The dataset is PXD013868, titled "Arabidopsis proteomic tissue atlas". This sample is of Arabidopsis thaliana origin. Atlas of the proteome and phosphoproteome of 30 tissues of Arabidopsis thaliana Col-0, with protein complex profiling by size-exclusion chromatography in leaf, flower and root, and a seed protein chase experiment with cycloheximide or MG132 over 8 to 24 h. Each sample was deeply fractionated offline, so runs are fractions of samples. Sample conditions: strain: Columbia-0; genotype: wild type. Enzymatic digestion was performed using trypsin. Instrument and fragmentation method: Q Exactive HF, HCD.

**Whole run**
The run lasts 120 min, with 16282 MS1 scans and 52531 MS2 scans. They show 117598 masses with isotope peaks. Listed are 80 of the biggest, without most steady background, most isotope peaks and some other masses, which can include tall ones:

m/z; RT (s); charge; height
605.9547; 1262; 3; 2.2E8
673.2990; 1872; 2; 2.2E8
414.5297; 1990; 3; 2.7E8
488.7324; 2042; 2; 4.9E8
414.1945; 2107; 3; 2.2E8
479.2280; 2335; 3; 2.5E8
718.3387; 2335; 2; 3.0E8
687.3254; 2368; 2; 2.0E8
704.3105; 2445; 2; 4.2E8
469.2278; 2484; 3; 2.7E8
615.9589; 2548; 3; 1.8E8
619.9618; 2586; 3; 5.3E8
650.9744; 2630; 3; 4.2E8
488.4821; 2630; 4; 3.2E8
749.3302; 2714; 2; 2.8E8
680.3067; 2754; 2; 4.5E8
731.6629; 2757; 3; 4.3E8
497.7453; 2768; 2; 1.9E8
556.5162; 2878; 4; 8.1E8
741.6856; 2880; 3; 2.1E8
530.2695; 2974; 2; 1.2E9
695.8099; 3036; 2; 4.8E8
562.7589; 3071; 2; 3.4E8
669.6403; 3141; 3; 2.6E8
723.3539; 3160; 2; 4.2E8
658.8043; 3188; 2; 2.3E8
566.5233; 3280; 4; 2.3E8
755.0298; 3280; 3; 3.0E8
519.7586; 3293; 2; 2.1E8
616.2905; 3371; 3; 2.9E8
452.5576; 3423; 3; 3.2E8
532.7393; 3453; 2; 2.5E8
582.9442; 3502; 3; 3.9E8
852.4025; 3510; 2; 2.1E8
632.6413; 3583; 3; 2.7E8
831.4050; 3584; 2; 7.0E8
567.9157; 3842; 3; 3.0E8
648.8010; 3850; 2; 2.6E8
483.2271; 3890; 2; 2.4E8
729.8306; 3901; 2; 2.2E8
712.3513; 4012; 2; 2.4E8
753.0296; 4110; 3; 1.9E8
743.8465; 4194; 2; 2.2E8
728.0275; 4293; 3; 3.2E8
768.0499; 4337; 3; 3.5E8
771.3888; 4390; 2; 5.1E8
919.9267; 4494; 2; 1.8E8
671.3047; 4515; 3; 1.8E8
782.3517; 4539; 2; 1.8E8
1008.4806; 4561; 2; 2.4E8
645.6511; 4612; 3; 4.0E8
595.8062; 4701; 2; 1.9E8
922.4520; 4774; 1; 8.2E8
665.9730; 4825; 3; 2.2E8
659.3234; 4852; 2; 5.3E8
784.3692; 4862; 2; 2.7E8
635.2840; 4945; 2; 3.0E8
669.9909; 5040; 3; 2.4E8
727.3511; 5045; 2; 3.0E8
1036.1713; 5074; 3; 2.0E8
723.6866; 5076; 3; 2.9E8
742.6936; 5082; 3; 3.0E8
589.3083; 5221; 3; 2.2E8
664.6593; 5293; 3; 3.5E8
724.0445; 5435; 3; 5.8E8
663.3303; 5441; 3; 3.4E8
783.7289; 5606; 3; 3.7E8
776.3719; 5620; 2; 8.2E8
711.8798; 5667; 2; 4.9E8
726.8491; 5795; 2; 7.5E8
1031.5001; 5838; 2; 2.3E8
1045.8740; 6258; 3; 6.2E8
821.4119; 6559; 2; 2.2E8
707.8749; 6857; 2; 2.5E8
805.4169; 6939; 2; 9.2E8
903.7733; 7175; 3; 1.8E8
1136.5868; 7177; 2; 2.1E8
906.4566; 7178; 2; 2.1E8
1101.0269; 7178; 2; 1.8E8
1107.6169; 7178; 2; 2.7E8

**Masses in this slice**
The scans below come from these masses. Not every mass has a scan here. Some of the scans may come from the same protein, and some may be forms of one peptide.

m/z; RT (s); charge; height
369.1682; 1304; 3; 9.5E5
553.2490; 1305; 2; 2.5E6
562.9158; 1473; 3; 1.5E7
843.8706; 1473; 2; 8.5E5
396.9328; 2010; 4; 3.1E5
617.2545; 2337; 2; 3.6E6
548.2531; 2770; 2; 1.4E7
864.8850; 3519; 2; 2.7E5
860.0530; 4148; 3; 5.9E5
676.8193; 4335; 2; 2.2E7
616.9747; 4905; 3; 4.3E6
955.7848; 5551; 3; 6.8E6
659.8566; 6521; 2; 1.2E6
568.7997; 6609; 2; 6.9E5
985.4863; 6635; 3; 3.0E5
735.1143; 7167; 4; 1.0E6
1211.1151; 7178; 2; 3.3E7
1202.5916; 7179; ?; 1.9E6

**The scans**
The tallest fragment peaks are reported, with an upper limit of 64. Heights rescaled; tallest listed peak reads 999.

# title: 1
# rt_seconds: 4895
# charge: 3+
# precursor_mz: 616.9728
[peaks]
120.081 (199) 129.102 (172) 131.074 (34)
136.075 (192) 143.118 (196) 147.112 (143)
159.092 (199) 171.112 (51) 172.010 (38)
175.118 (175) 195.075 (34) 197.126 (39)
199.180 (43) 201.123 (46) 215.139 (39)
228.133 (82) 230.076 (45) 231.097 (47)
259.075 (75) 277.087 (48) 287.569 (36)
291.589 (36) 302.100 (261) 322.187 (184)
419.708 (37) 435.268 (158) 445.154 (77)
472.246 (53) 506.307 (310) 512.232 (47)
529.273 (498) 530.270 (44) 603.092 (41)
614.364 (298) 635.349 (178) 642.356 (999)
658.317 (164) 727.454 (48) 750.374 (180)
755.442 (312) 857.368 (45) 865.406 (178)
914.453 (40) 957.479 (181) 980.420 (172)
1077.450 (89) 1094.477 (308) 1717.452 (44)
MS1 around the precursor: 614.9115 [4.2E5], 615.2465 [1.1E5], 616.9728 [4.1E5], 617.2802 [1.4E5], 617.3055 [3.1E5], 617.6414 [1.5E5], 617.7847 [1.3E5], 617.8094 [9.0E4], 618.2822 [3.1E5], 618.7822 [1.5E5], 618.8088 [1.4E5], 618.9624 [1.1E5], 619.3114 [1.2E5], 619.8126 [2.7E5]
Assigned peaks:
ion	m/z
b6	642.36
b5	529.27
b7	755.44
y4	506.31
y9	1094.48
a6	614.36
immonium F	120.08
int. GI-CO	143.12
y2	322.19
y6	750.37
y7	865.41
y5	635.35
y1	175.12
y8	980.42
y3	435.27
y9-NH3	1077.45
int. LN	228.13
b4	472.25
int. GI	171.11
int. ND	230.08
Sequence: RESVGILNDDDEALFR
How sure: confident, 99%
Lower-ranked matches: none close
Protein: Nuclear pore complex protein NUP107 (NUP107, Q8L748)

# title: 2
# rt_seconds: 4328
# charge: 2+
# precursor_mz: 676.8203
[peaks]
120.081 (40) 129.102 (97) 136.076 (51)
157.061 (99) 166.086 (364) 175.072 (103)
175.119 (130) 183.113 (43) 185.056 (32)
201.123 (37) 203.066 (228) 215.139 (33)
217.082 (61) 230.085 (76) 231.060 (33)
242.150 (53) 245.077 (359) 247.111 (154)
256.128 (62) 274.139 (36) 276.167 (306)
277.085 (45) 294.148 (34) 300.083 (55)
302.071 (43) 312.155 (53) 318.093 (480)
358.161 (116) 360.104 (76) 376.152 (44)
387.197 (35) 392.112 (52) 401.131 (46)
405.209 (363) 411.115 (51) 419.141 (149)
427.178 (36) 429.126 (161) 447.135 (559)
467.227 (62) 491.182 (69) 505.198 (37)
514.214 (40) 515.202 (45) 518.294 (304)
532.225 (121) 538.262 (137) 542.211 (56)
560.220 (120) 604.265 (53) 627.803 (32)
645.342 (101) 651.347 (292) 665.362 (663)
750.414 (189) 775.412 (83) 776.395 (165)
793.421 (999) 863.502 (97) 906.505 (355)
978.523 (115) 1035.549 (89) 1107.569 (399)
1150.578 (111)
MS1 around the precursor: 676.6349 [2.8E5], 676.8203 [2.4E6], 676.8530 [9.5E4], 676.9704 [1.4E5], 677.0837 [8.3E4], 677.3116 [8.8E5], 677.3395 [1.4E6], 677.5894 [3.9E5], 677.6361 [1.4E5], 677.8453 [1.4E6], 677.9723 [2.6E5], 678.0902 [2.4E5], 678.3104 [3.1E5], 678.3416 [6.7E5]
Assigned peaks:
ion	m/z
y6	793.42
y5	665.36
b4	447.14
b3	318.09
y3	405.21
int. DE	245.08
y7	906.51
y2	276.17
y4	518.29
b2	203.07
y6-NH3	776.40
b4-H2O	429.13
a4	419.14
y1	175.12
a5	532.23
b5	560.22
int. DEI	358.16
y9	1150.58
a2	175.07
y8	1035.55
y6-H2O	775.41
int. DDE	360.10
int. DE-CO	217.08
b5-H2O	542.21
b3-H2O	300.08
int. IQ	242.15
immonium F	120.08
y3-H2O	387.20
int. DD	231.06
b2-H2O	185.06
Sequence: SDDEIQFIETR
How sure: confident, 99%
Lower-ranked matches: none close
Protein: Protein disulfide isomerase-like 1-5 (PDIL1-5, A3KPF5)

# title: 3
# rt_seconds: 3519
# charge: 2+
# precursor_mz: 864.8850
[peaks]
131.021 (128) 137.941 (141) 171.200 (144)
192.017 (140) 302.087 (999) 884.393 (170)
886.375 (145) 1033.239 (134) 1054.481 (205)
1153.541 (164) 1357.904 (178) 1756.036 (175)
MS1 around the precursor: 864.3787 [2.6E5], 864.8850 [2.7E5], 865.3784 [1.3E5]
Assigned peaks:
ion	m/z
y10	1054.48
y11	1153.54
Sequence: EEC(cam)GVVGIYGDSEASR as its M+1 isotope
How sure: possible, 60%
Lower-ranked matches: none close
Protein: Amidophosphoribosyltransferase 2, chloroplastic (ASE2, Q9STG9), if the peptide is right

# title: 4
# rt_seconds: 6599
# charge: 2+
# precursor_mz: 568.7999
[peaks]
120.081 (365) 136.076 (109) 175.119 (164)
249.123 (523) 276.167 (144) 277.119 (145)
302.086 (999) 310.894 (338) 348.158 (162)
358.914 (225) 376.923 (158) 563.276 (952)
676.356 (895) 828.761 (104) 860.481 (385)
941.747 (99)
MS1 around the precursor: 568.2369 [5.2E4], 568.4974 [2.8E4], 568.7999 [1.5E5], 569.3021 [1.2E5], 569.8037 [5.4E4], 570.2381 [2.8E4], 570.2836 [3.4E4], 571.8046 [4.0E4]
Assigned peaks:
ion	m/z
y4	563.28
y5	676.36
a2	249.12
y7	860.48
immonium F	120.08
y1	175.12
b3	348.16
b2	277.12
Sequence: EFALIAMWR
How sure: confident, 99%
Lower-ranked matches: none close
Protein: Nuclear pore complex protein NUP107 (NUP107, Q8L748)

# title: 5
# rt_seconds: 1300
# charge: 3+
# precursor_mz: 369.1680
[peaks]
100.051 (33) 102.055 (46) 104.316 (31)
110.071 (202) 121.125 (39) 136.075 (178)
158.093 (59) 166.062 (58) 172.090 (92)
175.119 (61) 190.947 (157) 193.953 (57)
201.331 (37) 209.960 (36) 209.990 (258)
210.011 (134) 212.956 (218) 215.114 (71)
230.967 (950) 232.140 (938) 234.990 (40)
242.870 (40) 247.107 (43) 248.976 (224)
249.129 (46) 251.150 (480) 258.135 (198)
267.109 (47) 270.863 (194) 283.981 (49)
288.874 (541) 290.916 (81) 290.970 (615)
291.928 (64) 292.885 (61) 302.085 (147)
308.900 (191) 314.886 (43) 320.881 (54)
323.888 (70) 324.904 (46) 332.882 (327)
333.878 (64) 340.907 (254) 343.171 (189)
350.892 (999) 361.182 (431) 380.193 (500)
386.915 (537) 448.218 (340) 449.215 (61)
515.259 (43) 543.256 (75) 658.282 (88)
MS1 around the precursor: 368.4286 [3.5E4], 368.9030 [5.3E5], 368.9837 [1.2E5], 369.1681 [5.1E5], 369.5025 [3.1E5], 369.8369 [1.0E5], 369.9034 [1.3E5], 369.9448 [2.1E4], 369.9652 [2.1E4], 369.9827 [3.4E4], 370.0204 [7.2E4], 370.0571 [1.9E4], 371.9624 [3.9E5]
Assigned peaks:
ion	m/z
y2	232.14
b3	380.19
b2	251.15
y3	361.18
y4	448.22
immonium H	110.07
y3-H2O	343.17
immonium Y	136.08
y3-H2O++	172.09
b5	658.28
b4	543.26
y2-NH3	215.11
y1	175.12
y1-NH3	158.09
immonium E	102.06
a4	515.26
Sequence: LHEYDSEGR
How sure: confident, 99%
Lower-ranked matches: none close
Protein: Proteasome assembly chaperone 2 (At3g18940, A0A5S9XDH9)

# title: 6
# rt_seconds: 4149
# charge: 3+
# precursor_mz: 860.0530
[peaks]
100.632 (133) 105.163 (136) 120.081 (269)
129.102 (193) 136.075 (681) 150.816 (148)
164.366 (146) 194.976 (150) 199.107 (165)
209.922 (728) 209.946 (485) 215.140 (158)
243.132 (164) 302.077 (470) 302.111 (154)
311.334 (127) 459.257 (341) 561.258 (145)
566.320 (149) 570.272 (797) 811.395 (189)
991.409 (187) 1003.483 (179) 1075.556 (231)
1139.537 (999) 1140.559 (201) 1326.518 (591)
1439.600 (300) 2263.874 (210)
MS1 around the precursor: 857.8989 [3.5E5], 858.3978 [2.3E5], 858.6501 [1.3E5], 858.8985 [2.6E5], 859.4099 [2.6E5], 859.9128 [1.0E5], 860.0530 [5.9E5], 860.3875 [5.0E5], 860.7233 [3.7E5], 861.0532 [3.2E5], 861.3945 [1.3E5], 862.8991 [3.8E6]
Assigned peaks:
ion	m/z
y10	1139.54
y10++	570.27
immonium Y	136.08
b11	1326.52
y4	459.26
b12	1439.60
immonium F	120.08
y1-H2O	129.10
b8	991.41
int. PT	199.11
Sequence: EREAEDNFYDGIPTYTM(ox)APSQK
How sure: possible, 60%
Lower-ranked matches: none close
Protein: Protein PSK SIMULATOR 3 (PSI3, P0DO24), if the peptide is right

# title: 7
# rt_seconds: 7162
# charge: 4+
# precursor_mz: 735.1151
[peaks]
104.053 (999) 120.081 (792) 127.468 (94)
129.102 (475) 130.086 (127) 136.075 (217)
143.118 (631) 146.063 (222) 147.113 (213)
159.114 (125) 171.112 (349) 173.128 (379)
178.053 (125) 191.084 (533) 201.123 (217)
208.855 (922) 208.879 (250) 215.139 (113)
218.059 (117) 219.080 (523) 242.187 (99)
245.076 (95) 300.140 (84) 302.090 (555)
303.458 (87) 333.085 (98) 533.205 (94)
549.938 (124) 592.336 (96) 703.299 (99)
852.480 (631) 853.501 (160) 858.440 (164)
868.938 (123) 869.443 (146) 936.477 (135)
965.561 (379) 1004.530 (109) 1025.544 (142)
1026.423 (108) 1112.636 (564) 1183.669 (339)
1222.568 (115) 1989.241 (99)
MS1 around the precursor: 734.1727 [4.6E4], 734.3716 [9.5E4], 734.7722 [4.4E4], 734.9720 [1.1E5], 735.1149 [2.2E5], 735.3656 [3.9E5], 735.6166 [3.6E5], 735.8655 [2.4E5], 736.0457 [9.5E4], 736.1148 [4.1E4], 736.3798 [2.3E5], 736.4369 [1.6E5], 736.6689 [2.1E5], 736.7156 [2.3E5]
Assigned peaks:
ion	m/z
immonium M	104.05
immonium F	120.08
int. IG-CO	143.12
y7	852.48
y9	1112.64
a2	191.08
b2	219.08
y1-H2O	129.10
y8	965.56
int. SL-CO	173.13
int. IG	171.11
y10	1183.67
immonium Y	136.08
int. SL	201.12
y1	147.11
y15++	858.44
y1-NH3	130.09
int. GC(cam)	218.06
b10	1222.57
int. TL	215.14
int. LK	242.19
int. GC(cam)D	333.09
y10++	592.34
int. DE	245.08
b3-H2O	300.14
Sequence: MSVDEIRDYIGC(cam)DSLAFLSFETLKK
How sure: probable, 90%
Lower-ranked matches: none close
Protein: Amidophosphoribosyltransferase 2, chloroplastic (ASE2, Q9STG9)

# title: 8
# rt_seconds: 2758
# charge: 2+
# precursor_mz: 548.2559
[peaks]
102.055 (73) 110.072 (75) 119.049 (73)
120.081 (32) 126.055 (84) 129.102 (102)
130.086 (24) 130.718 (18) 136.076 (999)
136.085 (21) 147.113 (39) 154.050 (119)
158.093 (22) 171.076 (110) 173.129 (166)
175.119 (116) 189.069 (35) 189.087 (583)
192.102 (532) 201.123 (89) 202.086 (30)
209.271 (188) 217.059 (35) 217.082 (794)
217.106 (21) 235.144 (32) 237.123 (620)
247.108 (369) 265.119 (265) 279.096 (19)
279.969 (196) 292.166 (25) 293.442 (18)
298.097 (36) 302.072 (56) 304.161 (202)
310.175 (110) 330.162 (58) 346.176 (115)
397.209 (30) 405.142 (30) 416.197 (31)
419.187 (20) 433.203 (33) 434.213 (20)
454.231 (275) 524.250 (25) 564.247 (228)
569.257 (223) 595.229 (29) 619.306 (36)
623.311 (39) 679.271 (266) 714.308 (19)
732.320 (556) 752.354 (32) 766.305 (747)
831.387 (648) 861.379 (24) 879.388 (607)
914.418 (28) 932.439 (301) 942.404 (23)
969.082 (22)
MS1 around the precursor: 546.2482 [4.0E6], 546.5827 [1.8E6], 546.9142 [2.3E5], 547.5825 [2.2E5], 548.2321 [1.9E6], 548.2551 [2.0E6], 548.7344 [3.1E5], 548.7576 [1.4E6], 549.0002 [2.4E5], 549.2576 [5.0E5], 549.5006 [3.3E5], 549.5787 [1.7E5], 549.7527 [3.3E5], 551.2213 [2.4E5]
Assigned peaks:
ion	m/z
immonium Y	136.08
y7	831.39
a2	237.12
y6	732.32
b2-H2O	247.11
y8	932.44
y4	454.23
b2	265.12
y5	569.26
int. TV-CO	173.13
b3-H2O	346.18
y2	310.18
y1-H2O	129.10
int. TV	201.12
y1	147.11
y7++	416.20
y3	397.21
y8-H2O	914.42
y2-H2O	292.17
y1-NH3	130.09
y6-H2O	714.31
int. YD	279.10
Sequence: YTVYDGSYK
How sure: confident, 99%
Lower-ranked matches: none close
Protein: Protein disulfide isomerase-like 1-5 (PDIL1-5, A3KPF5)
Apparently also in the isolation window: SELSDMEER, charge 2, m/z 548.23; its peaks: y1 175.12, b2 217.08, y2 304.16, y3 433.20, y4 564.25, y5 679.27, y6 766.31, y7 879.39

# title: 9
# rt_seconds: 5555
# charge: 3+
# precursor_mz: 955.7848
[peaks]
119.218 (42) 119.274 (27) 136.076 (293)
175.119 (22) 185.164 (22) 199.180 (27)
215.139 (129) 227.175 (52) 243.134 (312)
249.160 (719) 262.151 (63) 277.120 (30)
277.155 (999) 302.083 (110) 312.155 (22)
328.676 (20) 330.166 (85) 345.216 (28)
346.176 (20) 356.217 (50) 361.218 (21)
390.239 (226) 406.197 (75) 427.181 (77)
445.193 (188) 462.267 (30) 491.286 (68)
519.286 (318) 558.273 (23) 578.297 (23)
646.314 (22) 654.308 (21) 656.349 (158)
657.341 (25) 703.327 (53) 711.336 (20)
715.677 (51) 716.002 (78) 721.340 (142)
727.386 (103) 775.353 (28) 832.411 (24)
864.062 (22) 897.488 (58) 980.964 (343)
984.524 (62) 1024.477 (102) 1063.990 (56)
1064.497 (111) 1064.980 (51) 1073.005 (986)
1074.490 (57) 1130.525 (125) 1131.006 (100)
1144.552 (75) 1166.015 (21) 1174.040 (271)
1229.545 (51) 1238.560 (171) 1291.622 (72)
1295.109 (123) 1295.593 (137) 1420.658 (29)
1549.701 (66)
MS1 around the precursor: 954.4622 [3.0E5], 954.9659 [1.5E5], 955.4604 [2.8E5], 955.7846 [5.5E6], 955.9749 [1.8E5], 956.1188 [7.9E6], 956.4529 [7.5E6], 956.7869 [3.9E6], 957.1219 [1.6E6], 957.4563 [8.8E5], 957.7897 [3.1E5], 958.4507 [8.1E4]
Assigned peaks:
ion	m/z
b2	277.16
y20++	1073.01
a2	249.16
y18++	980.96
b4	519.29
int. LE	243.13
immonium Y	136.08
b21++	1174.04
b3	390.24
int. LESD	445.19
y23++	1238.56
y6	656.35
b6	721.34
int. LE-CO	215.14
y21++	1130.53
y24++	1295.11
y20-NH3++	1064.50
y7	727.39
y19++	1024.48
int. LES	330.17
y11	1144.55
y12	1291.62
a4	491.29
y14	1549.70
y2	262.15
y10	984.52
y9	897.49
y20-H2O++	1063.99
b6-H2O	703.33
int. LL	227.18
y23-H2O++	1229.55
int. LLE	356.22
int. EF	277.12
y4	462.27
y13	1420.66
y14++	775.35
int. LL-CO	199.18
y1	175.12
int. LES-H2O	312.16
y12++	646.31
y3	361.22
y6++	328.68
Sequence: YLLESDPSPNSIEEFC(cam)SGLAHGTVSR
How sure: confident, 99%
Lower-ranked matches: none close
Protein: Protein disulfide isomerase-like 1-5 (PDIL1-5, A3KPF5)

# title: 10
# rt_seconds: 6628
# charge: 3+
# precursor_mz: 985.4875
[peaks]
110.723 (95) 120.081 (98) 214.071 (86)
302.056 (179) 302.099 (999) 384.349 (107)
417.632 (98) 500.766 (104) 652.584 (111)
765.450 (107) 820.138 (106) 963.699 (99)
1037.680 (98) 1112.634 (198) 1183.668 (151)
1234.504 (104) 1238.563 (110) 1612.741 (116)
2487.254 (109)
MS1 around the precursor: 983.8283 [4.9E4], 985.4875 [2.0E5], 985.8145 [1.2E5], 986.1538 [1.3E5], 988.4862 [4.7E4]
Assigned peaks:
ion	m/z
y9	1112.63
y10	1183.67
b10	1238.56
y21-H2O	2487.25
y6	765.45
immonium F	120.08
Sequence: M(ox)SVDEIRDYIGC(cam)DSLAFLSFETLKK as its M+1 isotope
How sure: possible, 60%
Lower-ranked matches: none close
Protein: Amidophosphoribosyltransferase 2, chloroplastic (ASE2, Q9STG9), if the peptide is right

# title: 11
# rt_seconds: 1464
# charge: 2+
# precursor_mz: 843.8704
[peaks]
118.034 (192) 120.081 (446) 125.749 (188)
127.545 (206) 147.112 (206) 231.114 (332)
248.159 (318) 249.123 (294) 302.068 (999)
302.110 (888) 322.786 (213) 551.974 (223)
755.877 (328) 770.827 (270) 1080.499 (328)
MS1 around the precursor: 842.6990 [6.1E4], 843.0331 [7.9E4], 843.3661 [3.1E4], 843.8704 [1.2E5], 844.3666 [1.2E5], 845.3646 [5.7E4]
Assigned peaks:
ion	m/z
immonium F	120.08
b2-H2O	231.11
y9	1080.50
y2	248.16
b2	249.12
y1	147.11
Sequence: FTEDNSEEEETKTK
How sure: probable, 90%
Lower-ranked matches: none close
Protein: E3 ubiquitin-protein ligase CSU1 (CSU1, Q9SY88)

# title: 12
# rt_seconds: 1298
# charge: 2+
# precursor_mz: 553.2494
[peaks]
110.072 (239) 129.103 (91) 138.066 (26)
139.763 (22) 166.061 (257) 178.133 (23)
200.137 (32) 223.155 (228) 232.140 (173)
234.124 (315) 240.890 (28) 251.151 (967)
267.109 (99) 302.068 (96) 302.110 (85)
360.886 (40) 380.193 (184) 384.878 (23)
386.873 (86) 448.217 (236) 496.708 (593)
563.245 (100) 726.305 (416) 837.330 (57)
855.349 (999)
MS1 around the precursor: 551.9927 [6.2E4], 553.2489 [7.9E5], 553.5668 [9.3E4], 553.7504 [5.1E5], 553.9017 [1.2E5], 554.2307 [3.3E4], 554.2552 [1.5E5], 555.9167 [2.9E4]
The same neutral mass as scan 5, in a different charge state and at about the same time. The peaks in common include that scan's b2, b3, y2 and y4.
Assigned peaks:
ion	m/z
y7	855.35
b2	251.15
y8++	496.71
y6	726.31
immonium H	110.07
y4	448.22
a2	223.16
b3	380.19
y2	232.14
y5	563.25
int. HE	267.11
y7-H2O	837.33
Sequence: LHEYDSEGR
How sure: confident, 99%
Lower-ranked matches: none close
Protein: Proteasome assembly chaperone 2 (At3g18940, A0A5S9XDH9)

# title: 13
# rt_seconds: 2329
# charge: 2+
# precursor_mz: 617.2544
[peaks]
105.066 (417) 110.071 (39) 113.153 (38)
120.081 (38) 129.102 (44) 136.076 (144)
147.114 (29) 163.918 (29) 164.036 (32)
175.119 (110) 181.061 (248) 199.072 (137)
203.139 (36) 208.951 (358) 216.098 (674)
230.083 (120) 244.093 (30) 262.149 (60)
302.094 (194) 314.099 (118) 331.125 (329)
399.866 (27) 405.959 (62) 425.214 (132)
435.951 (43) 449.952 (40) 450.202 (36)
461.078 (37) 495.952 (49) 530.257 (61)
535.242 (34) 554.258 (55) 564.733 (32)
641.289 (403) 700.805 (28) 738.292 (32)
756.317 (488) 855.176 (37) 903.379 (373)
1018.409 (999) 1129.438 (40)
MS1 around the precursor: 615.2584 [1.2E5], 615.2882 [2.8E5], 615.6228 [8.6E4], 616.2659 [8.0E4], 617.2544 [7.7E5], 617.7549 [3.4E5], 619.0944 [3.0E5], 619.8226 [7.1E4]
Assigned peaks:
ion	m/z
y8	1018.41
b2	216.10
y6	756.32
y5	641.29
y7	903.38
b3	331.13
immonium Y	136.08
b2-NH3	199.07
y3	425.21
b3-NH3	314.10
y1	175.12
y2	262.15
y4	554.26
y9-NH3	1129.44
immonium F	120.08
y9-H2O++	564.73
int. QD	244.09
Sequence: SQDFDSEYSR
How sure: confident, 99%
Lower-ranked matches: none close
Protein: Protein PSK SIMULATOR 3 (PSI3, P0DO24)

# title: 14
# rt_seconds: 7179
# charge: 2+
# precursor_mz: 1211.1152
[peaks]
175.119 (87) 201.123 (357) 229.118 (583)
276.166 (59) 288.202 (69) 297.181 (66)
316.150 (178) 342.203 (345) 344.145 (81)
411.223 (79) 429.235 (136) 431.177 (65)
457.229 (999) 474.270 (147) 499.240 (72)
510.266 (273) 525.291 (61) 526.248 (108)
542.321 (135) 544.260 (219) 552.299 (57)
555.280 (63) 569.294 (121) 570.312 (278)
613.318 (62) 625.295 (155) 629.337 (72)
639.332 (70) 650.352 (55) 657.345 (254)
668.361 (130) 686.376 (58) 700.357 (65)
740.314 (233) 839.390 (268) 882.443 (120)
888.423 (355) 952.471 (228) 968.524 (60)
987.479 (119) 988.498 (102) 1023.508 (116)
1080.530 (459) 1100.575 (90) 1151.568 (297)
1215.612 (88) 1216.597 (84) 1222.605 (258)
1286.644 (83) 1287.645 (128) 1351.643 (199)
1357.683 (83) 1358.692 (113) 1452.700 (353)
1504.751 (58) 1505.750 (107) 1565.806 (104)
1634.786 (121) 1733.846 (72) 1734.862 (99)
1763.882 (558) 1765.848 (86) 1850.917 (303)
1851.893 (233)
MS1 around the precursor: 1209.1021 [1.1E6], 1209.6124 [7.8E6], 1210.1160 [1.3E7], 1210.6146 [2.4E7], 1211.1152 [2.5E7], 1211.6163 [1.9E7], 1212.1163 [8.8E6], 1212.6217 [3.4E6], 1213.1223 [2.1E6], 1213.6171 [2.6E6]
Assigned peaks:
ion	m/z
b4	457.23
b2	229.12
y17	1763.88
y10	1080.53
a2	201.12
y14	1452.70
b3	342.20
y18	1850.92
y11	1151.57
b5	570.31
y4	510.27
y7	839.39
y12	1222.61
b6	657.35
y6	740.31
y8	952.47
y13	1351.64
int. DIS	316.15
y5	625.30
a4	429.24
a5	542.32
y17++	882.44
y9	1023.51
y1	175.12
b6-H2O	639.33
int. PTLTEA	613.32
b9	968.52
y2	276.17
b5-H2O	552.30
Sequence: DLLDISPTLTEAAGAIVDDSFTR as its M+1 isotope
How sure: confident, 99%
Lower-ranked matches: none close
Protein: Glycerol-3-phosphate acyltransferase 9 (GPAT9, Q8GWG0)

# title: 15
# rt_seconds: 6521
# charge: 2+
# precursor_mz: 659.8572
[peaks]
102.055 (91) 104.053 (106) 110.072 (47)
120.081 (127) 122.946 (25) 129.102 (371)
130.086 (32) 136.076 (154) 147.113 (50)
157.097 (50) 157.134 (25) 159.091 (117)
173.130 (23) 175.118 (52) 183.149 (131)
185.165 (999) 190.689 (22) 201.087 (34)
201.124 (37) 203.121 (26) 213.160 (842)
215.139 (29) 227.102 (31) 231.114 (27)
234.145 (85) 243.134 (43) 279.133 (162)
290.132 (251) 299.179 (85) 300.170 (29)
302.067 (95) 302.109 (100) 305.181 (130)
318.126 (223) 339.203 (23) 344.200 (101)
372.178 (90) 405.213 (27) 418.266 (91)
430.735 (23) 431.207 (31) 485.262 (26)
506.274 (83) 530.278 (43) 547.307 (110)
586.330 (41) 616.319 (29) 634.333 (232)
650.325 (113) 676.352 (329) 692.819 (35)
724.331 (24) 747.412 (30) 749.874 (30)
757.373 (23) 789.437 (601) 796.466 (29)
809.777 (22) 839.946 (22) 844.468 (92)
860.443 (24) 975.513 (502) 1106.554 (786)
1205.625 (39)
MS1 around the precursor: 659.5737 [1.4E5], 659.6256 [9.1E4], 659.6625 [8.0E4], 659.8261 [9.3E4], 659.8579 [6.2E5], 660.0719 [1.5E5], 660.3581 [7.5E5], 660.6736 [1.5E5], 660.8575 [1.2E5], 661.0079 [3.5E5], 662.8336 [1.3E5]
Assigned peaks:
ion	m/z
a2	185.17
b2	213.16
y9	1106.55
y7	789.44
y8	975.51
y1-H2O	129.10
y6	676.35
int. MW-CO	290.13
int. MW	318.13
y3	305.18
immonium W	159.09
y5	547.31
immonium M	104.05
b3	344.20
y4	418.27
immonium E	102.06
int. LEE	372.18
y2	234.15
y1	147.11
int. LE	243.13
b4	530.28
y10	1205.63
y1-NH3	130.09
int. LE-CO	215.14
int. WL	300.17
int. LEEL	485.26
Sequence: IVMWLEELASK
How sure: confident, 99%
Lower-ranked matches: none close
Protein: Nuclear pore complex protein NUP107 (NUP107, Q8L748)

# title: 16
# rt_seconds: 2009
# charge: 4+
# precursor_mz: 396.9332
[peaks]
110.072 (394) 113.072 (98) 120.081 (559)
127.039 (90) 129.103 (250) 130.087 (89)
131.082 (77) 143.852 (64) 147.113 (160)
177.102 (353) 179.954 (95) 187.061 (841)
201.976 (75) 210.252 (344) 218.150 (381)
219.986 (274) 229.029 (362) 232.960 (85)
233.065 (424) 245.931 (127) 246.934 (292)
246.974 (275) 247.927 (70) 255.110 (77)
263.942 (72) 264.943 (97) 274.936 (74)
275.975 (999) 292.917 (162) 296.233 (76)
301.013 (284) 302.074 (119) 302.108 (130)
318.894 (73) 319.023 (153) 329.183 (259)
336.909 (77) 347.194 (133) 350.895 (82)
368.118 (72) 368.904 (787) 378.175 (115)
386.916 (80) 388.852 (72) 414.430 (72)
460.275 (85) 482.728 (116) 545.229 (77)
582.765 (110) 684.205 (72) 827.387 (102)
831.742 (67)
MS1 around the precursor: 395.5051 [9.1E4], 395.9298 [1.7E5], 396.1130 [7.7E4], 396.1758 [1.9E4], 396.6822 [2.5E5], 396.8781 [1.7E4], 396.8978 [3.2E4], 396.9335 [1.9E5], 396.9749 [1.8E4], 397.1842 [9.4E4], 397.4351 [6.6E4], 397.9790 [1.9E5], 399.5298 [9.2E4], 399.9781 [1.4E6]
Assigned peaks:
ion	m/z
immonium F	120.08
immonium H	110.07
y2	218.15
y3-H2O	329.18
y1-H2O	129.10
y1	147.11
y3	347.19
y8++	482.73
y10++	582.77
y7	827.39
y1-NH3	130.09
y4	460.28
b4-H2O	255.11
y10+++	388.85
int. HDD	368.12
Sequence: GGTGFAEHDDHLEAK as its M+1 isotope
How sure: confident, 99%
Lower-ranked matches: none close
Protein: E3 ubiquitin-protein ligase CSU1 (CSU1, Q9SY88)

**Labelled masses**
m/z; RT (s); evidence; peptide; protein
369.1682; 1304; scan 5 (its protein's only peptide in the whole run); LHEYDSEGR; Proteasome assembly chaperone 2 (A0A5S9XDH9) (rests on one peptide)
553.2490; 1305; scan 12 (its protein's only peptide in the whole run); LHEYDSEGR; Proteasome assembly chaperone 2 (A0A5S9XDH9) (rests on one peptide)
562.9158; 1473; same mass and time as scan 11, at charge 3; FTEDNSEEEETKTK; CSU1
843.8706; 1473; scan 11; FTEDNSEEEETKTK; CSU1
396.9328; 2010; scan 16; GGTGFAEHDDHLEAK as its M+1 isotope; CSU1
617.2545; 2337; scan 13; SQDFDSEYSR; PSI3
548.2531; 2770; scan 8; YTVYDGSYK; PDIL1-5
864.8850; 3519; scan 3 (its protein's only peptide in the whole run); EEC(cam)GVVGIYGDSEASR as its M+1 isotope (uncertain); ASE2, if the peptide is right (rests on one peptide)
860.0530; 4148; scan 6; EREAEDNFYDGIPTYTM(ox)APSQK (uncertain); PSI3, if the peptide is right
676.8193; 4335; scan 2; SDDEIQFIETR; PDIL1-5
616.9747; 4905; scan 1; RESVGILNDDDEALFR; NUP107
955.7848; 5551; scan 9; YLLESDPSPNSIEEFC(cam)SGLAHGTVSR; PDIL1-5
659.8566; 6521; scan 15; IVMWLEELASK; NUP107
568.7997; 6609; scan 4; EFALIAMWR; NUP107
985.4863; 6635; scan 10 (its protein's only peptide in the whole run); M(ox)SVDEIRDYIGC(cam)DSLAFLSFETLKK as its M+1 isotope (uncertain); ASE2, if the peptide is right (rests on one peptide)
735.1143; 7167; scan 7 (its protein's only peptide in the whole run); MSVDEIRDYIGC(cam)DSLAFLSFETLKK; ASE2 (rests on one peptide)
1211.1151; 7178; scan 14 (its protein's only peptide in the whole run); DLLDISPTLTEAAGAIVDDSFTR as its M+1 isotope; GPAT9 (rests on one peptide)
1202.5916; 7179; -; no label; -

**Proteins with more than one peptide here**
- Scans 1, 4 and 15: 3 peptides of Nuclear pore complex protein NUP107 (NUP107, Q8L748). These scans cover residues 93-108, 243-253 and 745-753 of its 1101 residues.
- Scans 2, 8 and 9: 3 peptides of Protein disulfide isomerase-like 1-5 (PDIL1-5, A3KPF5). These scans cover residues 228-238, 267-275 and 379-404 of its 537 residues.
- Scans 11 and 16: 2 peptides of E3 ubiquitin-protein ligase CSU1 (CSU1, Q9SY88). These scans cover residues 195-208 and 277-291 of its 310 residues.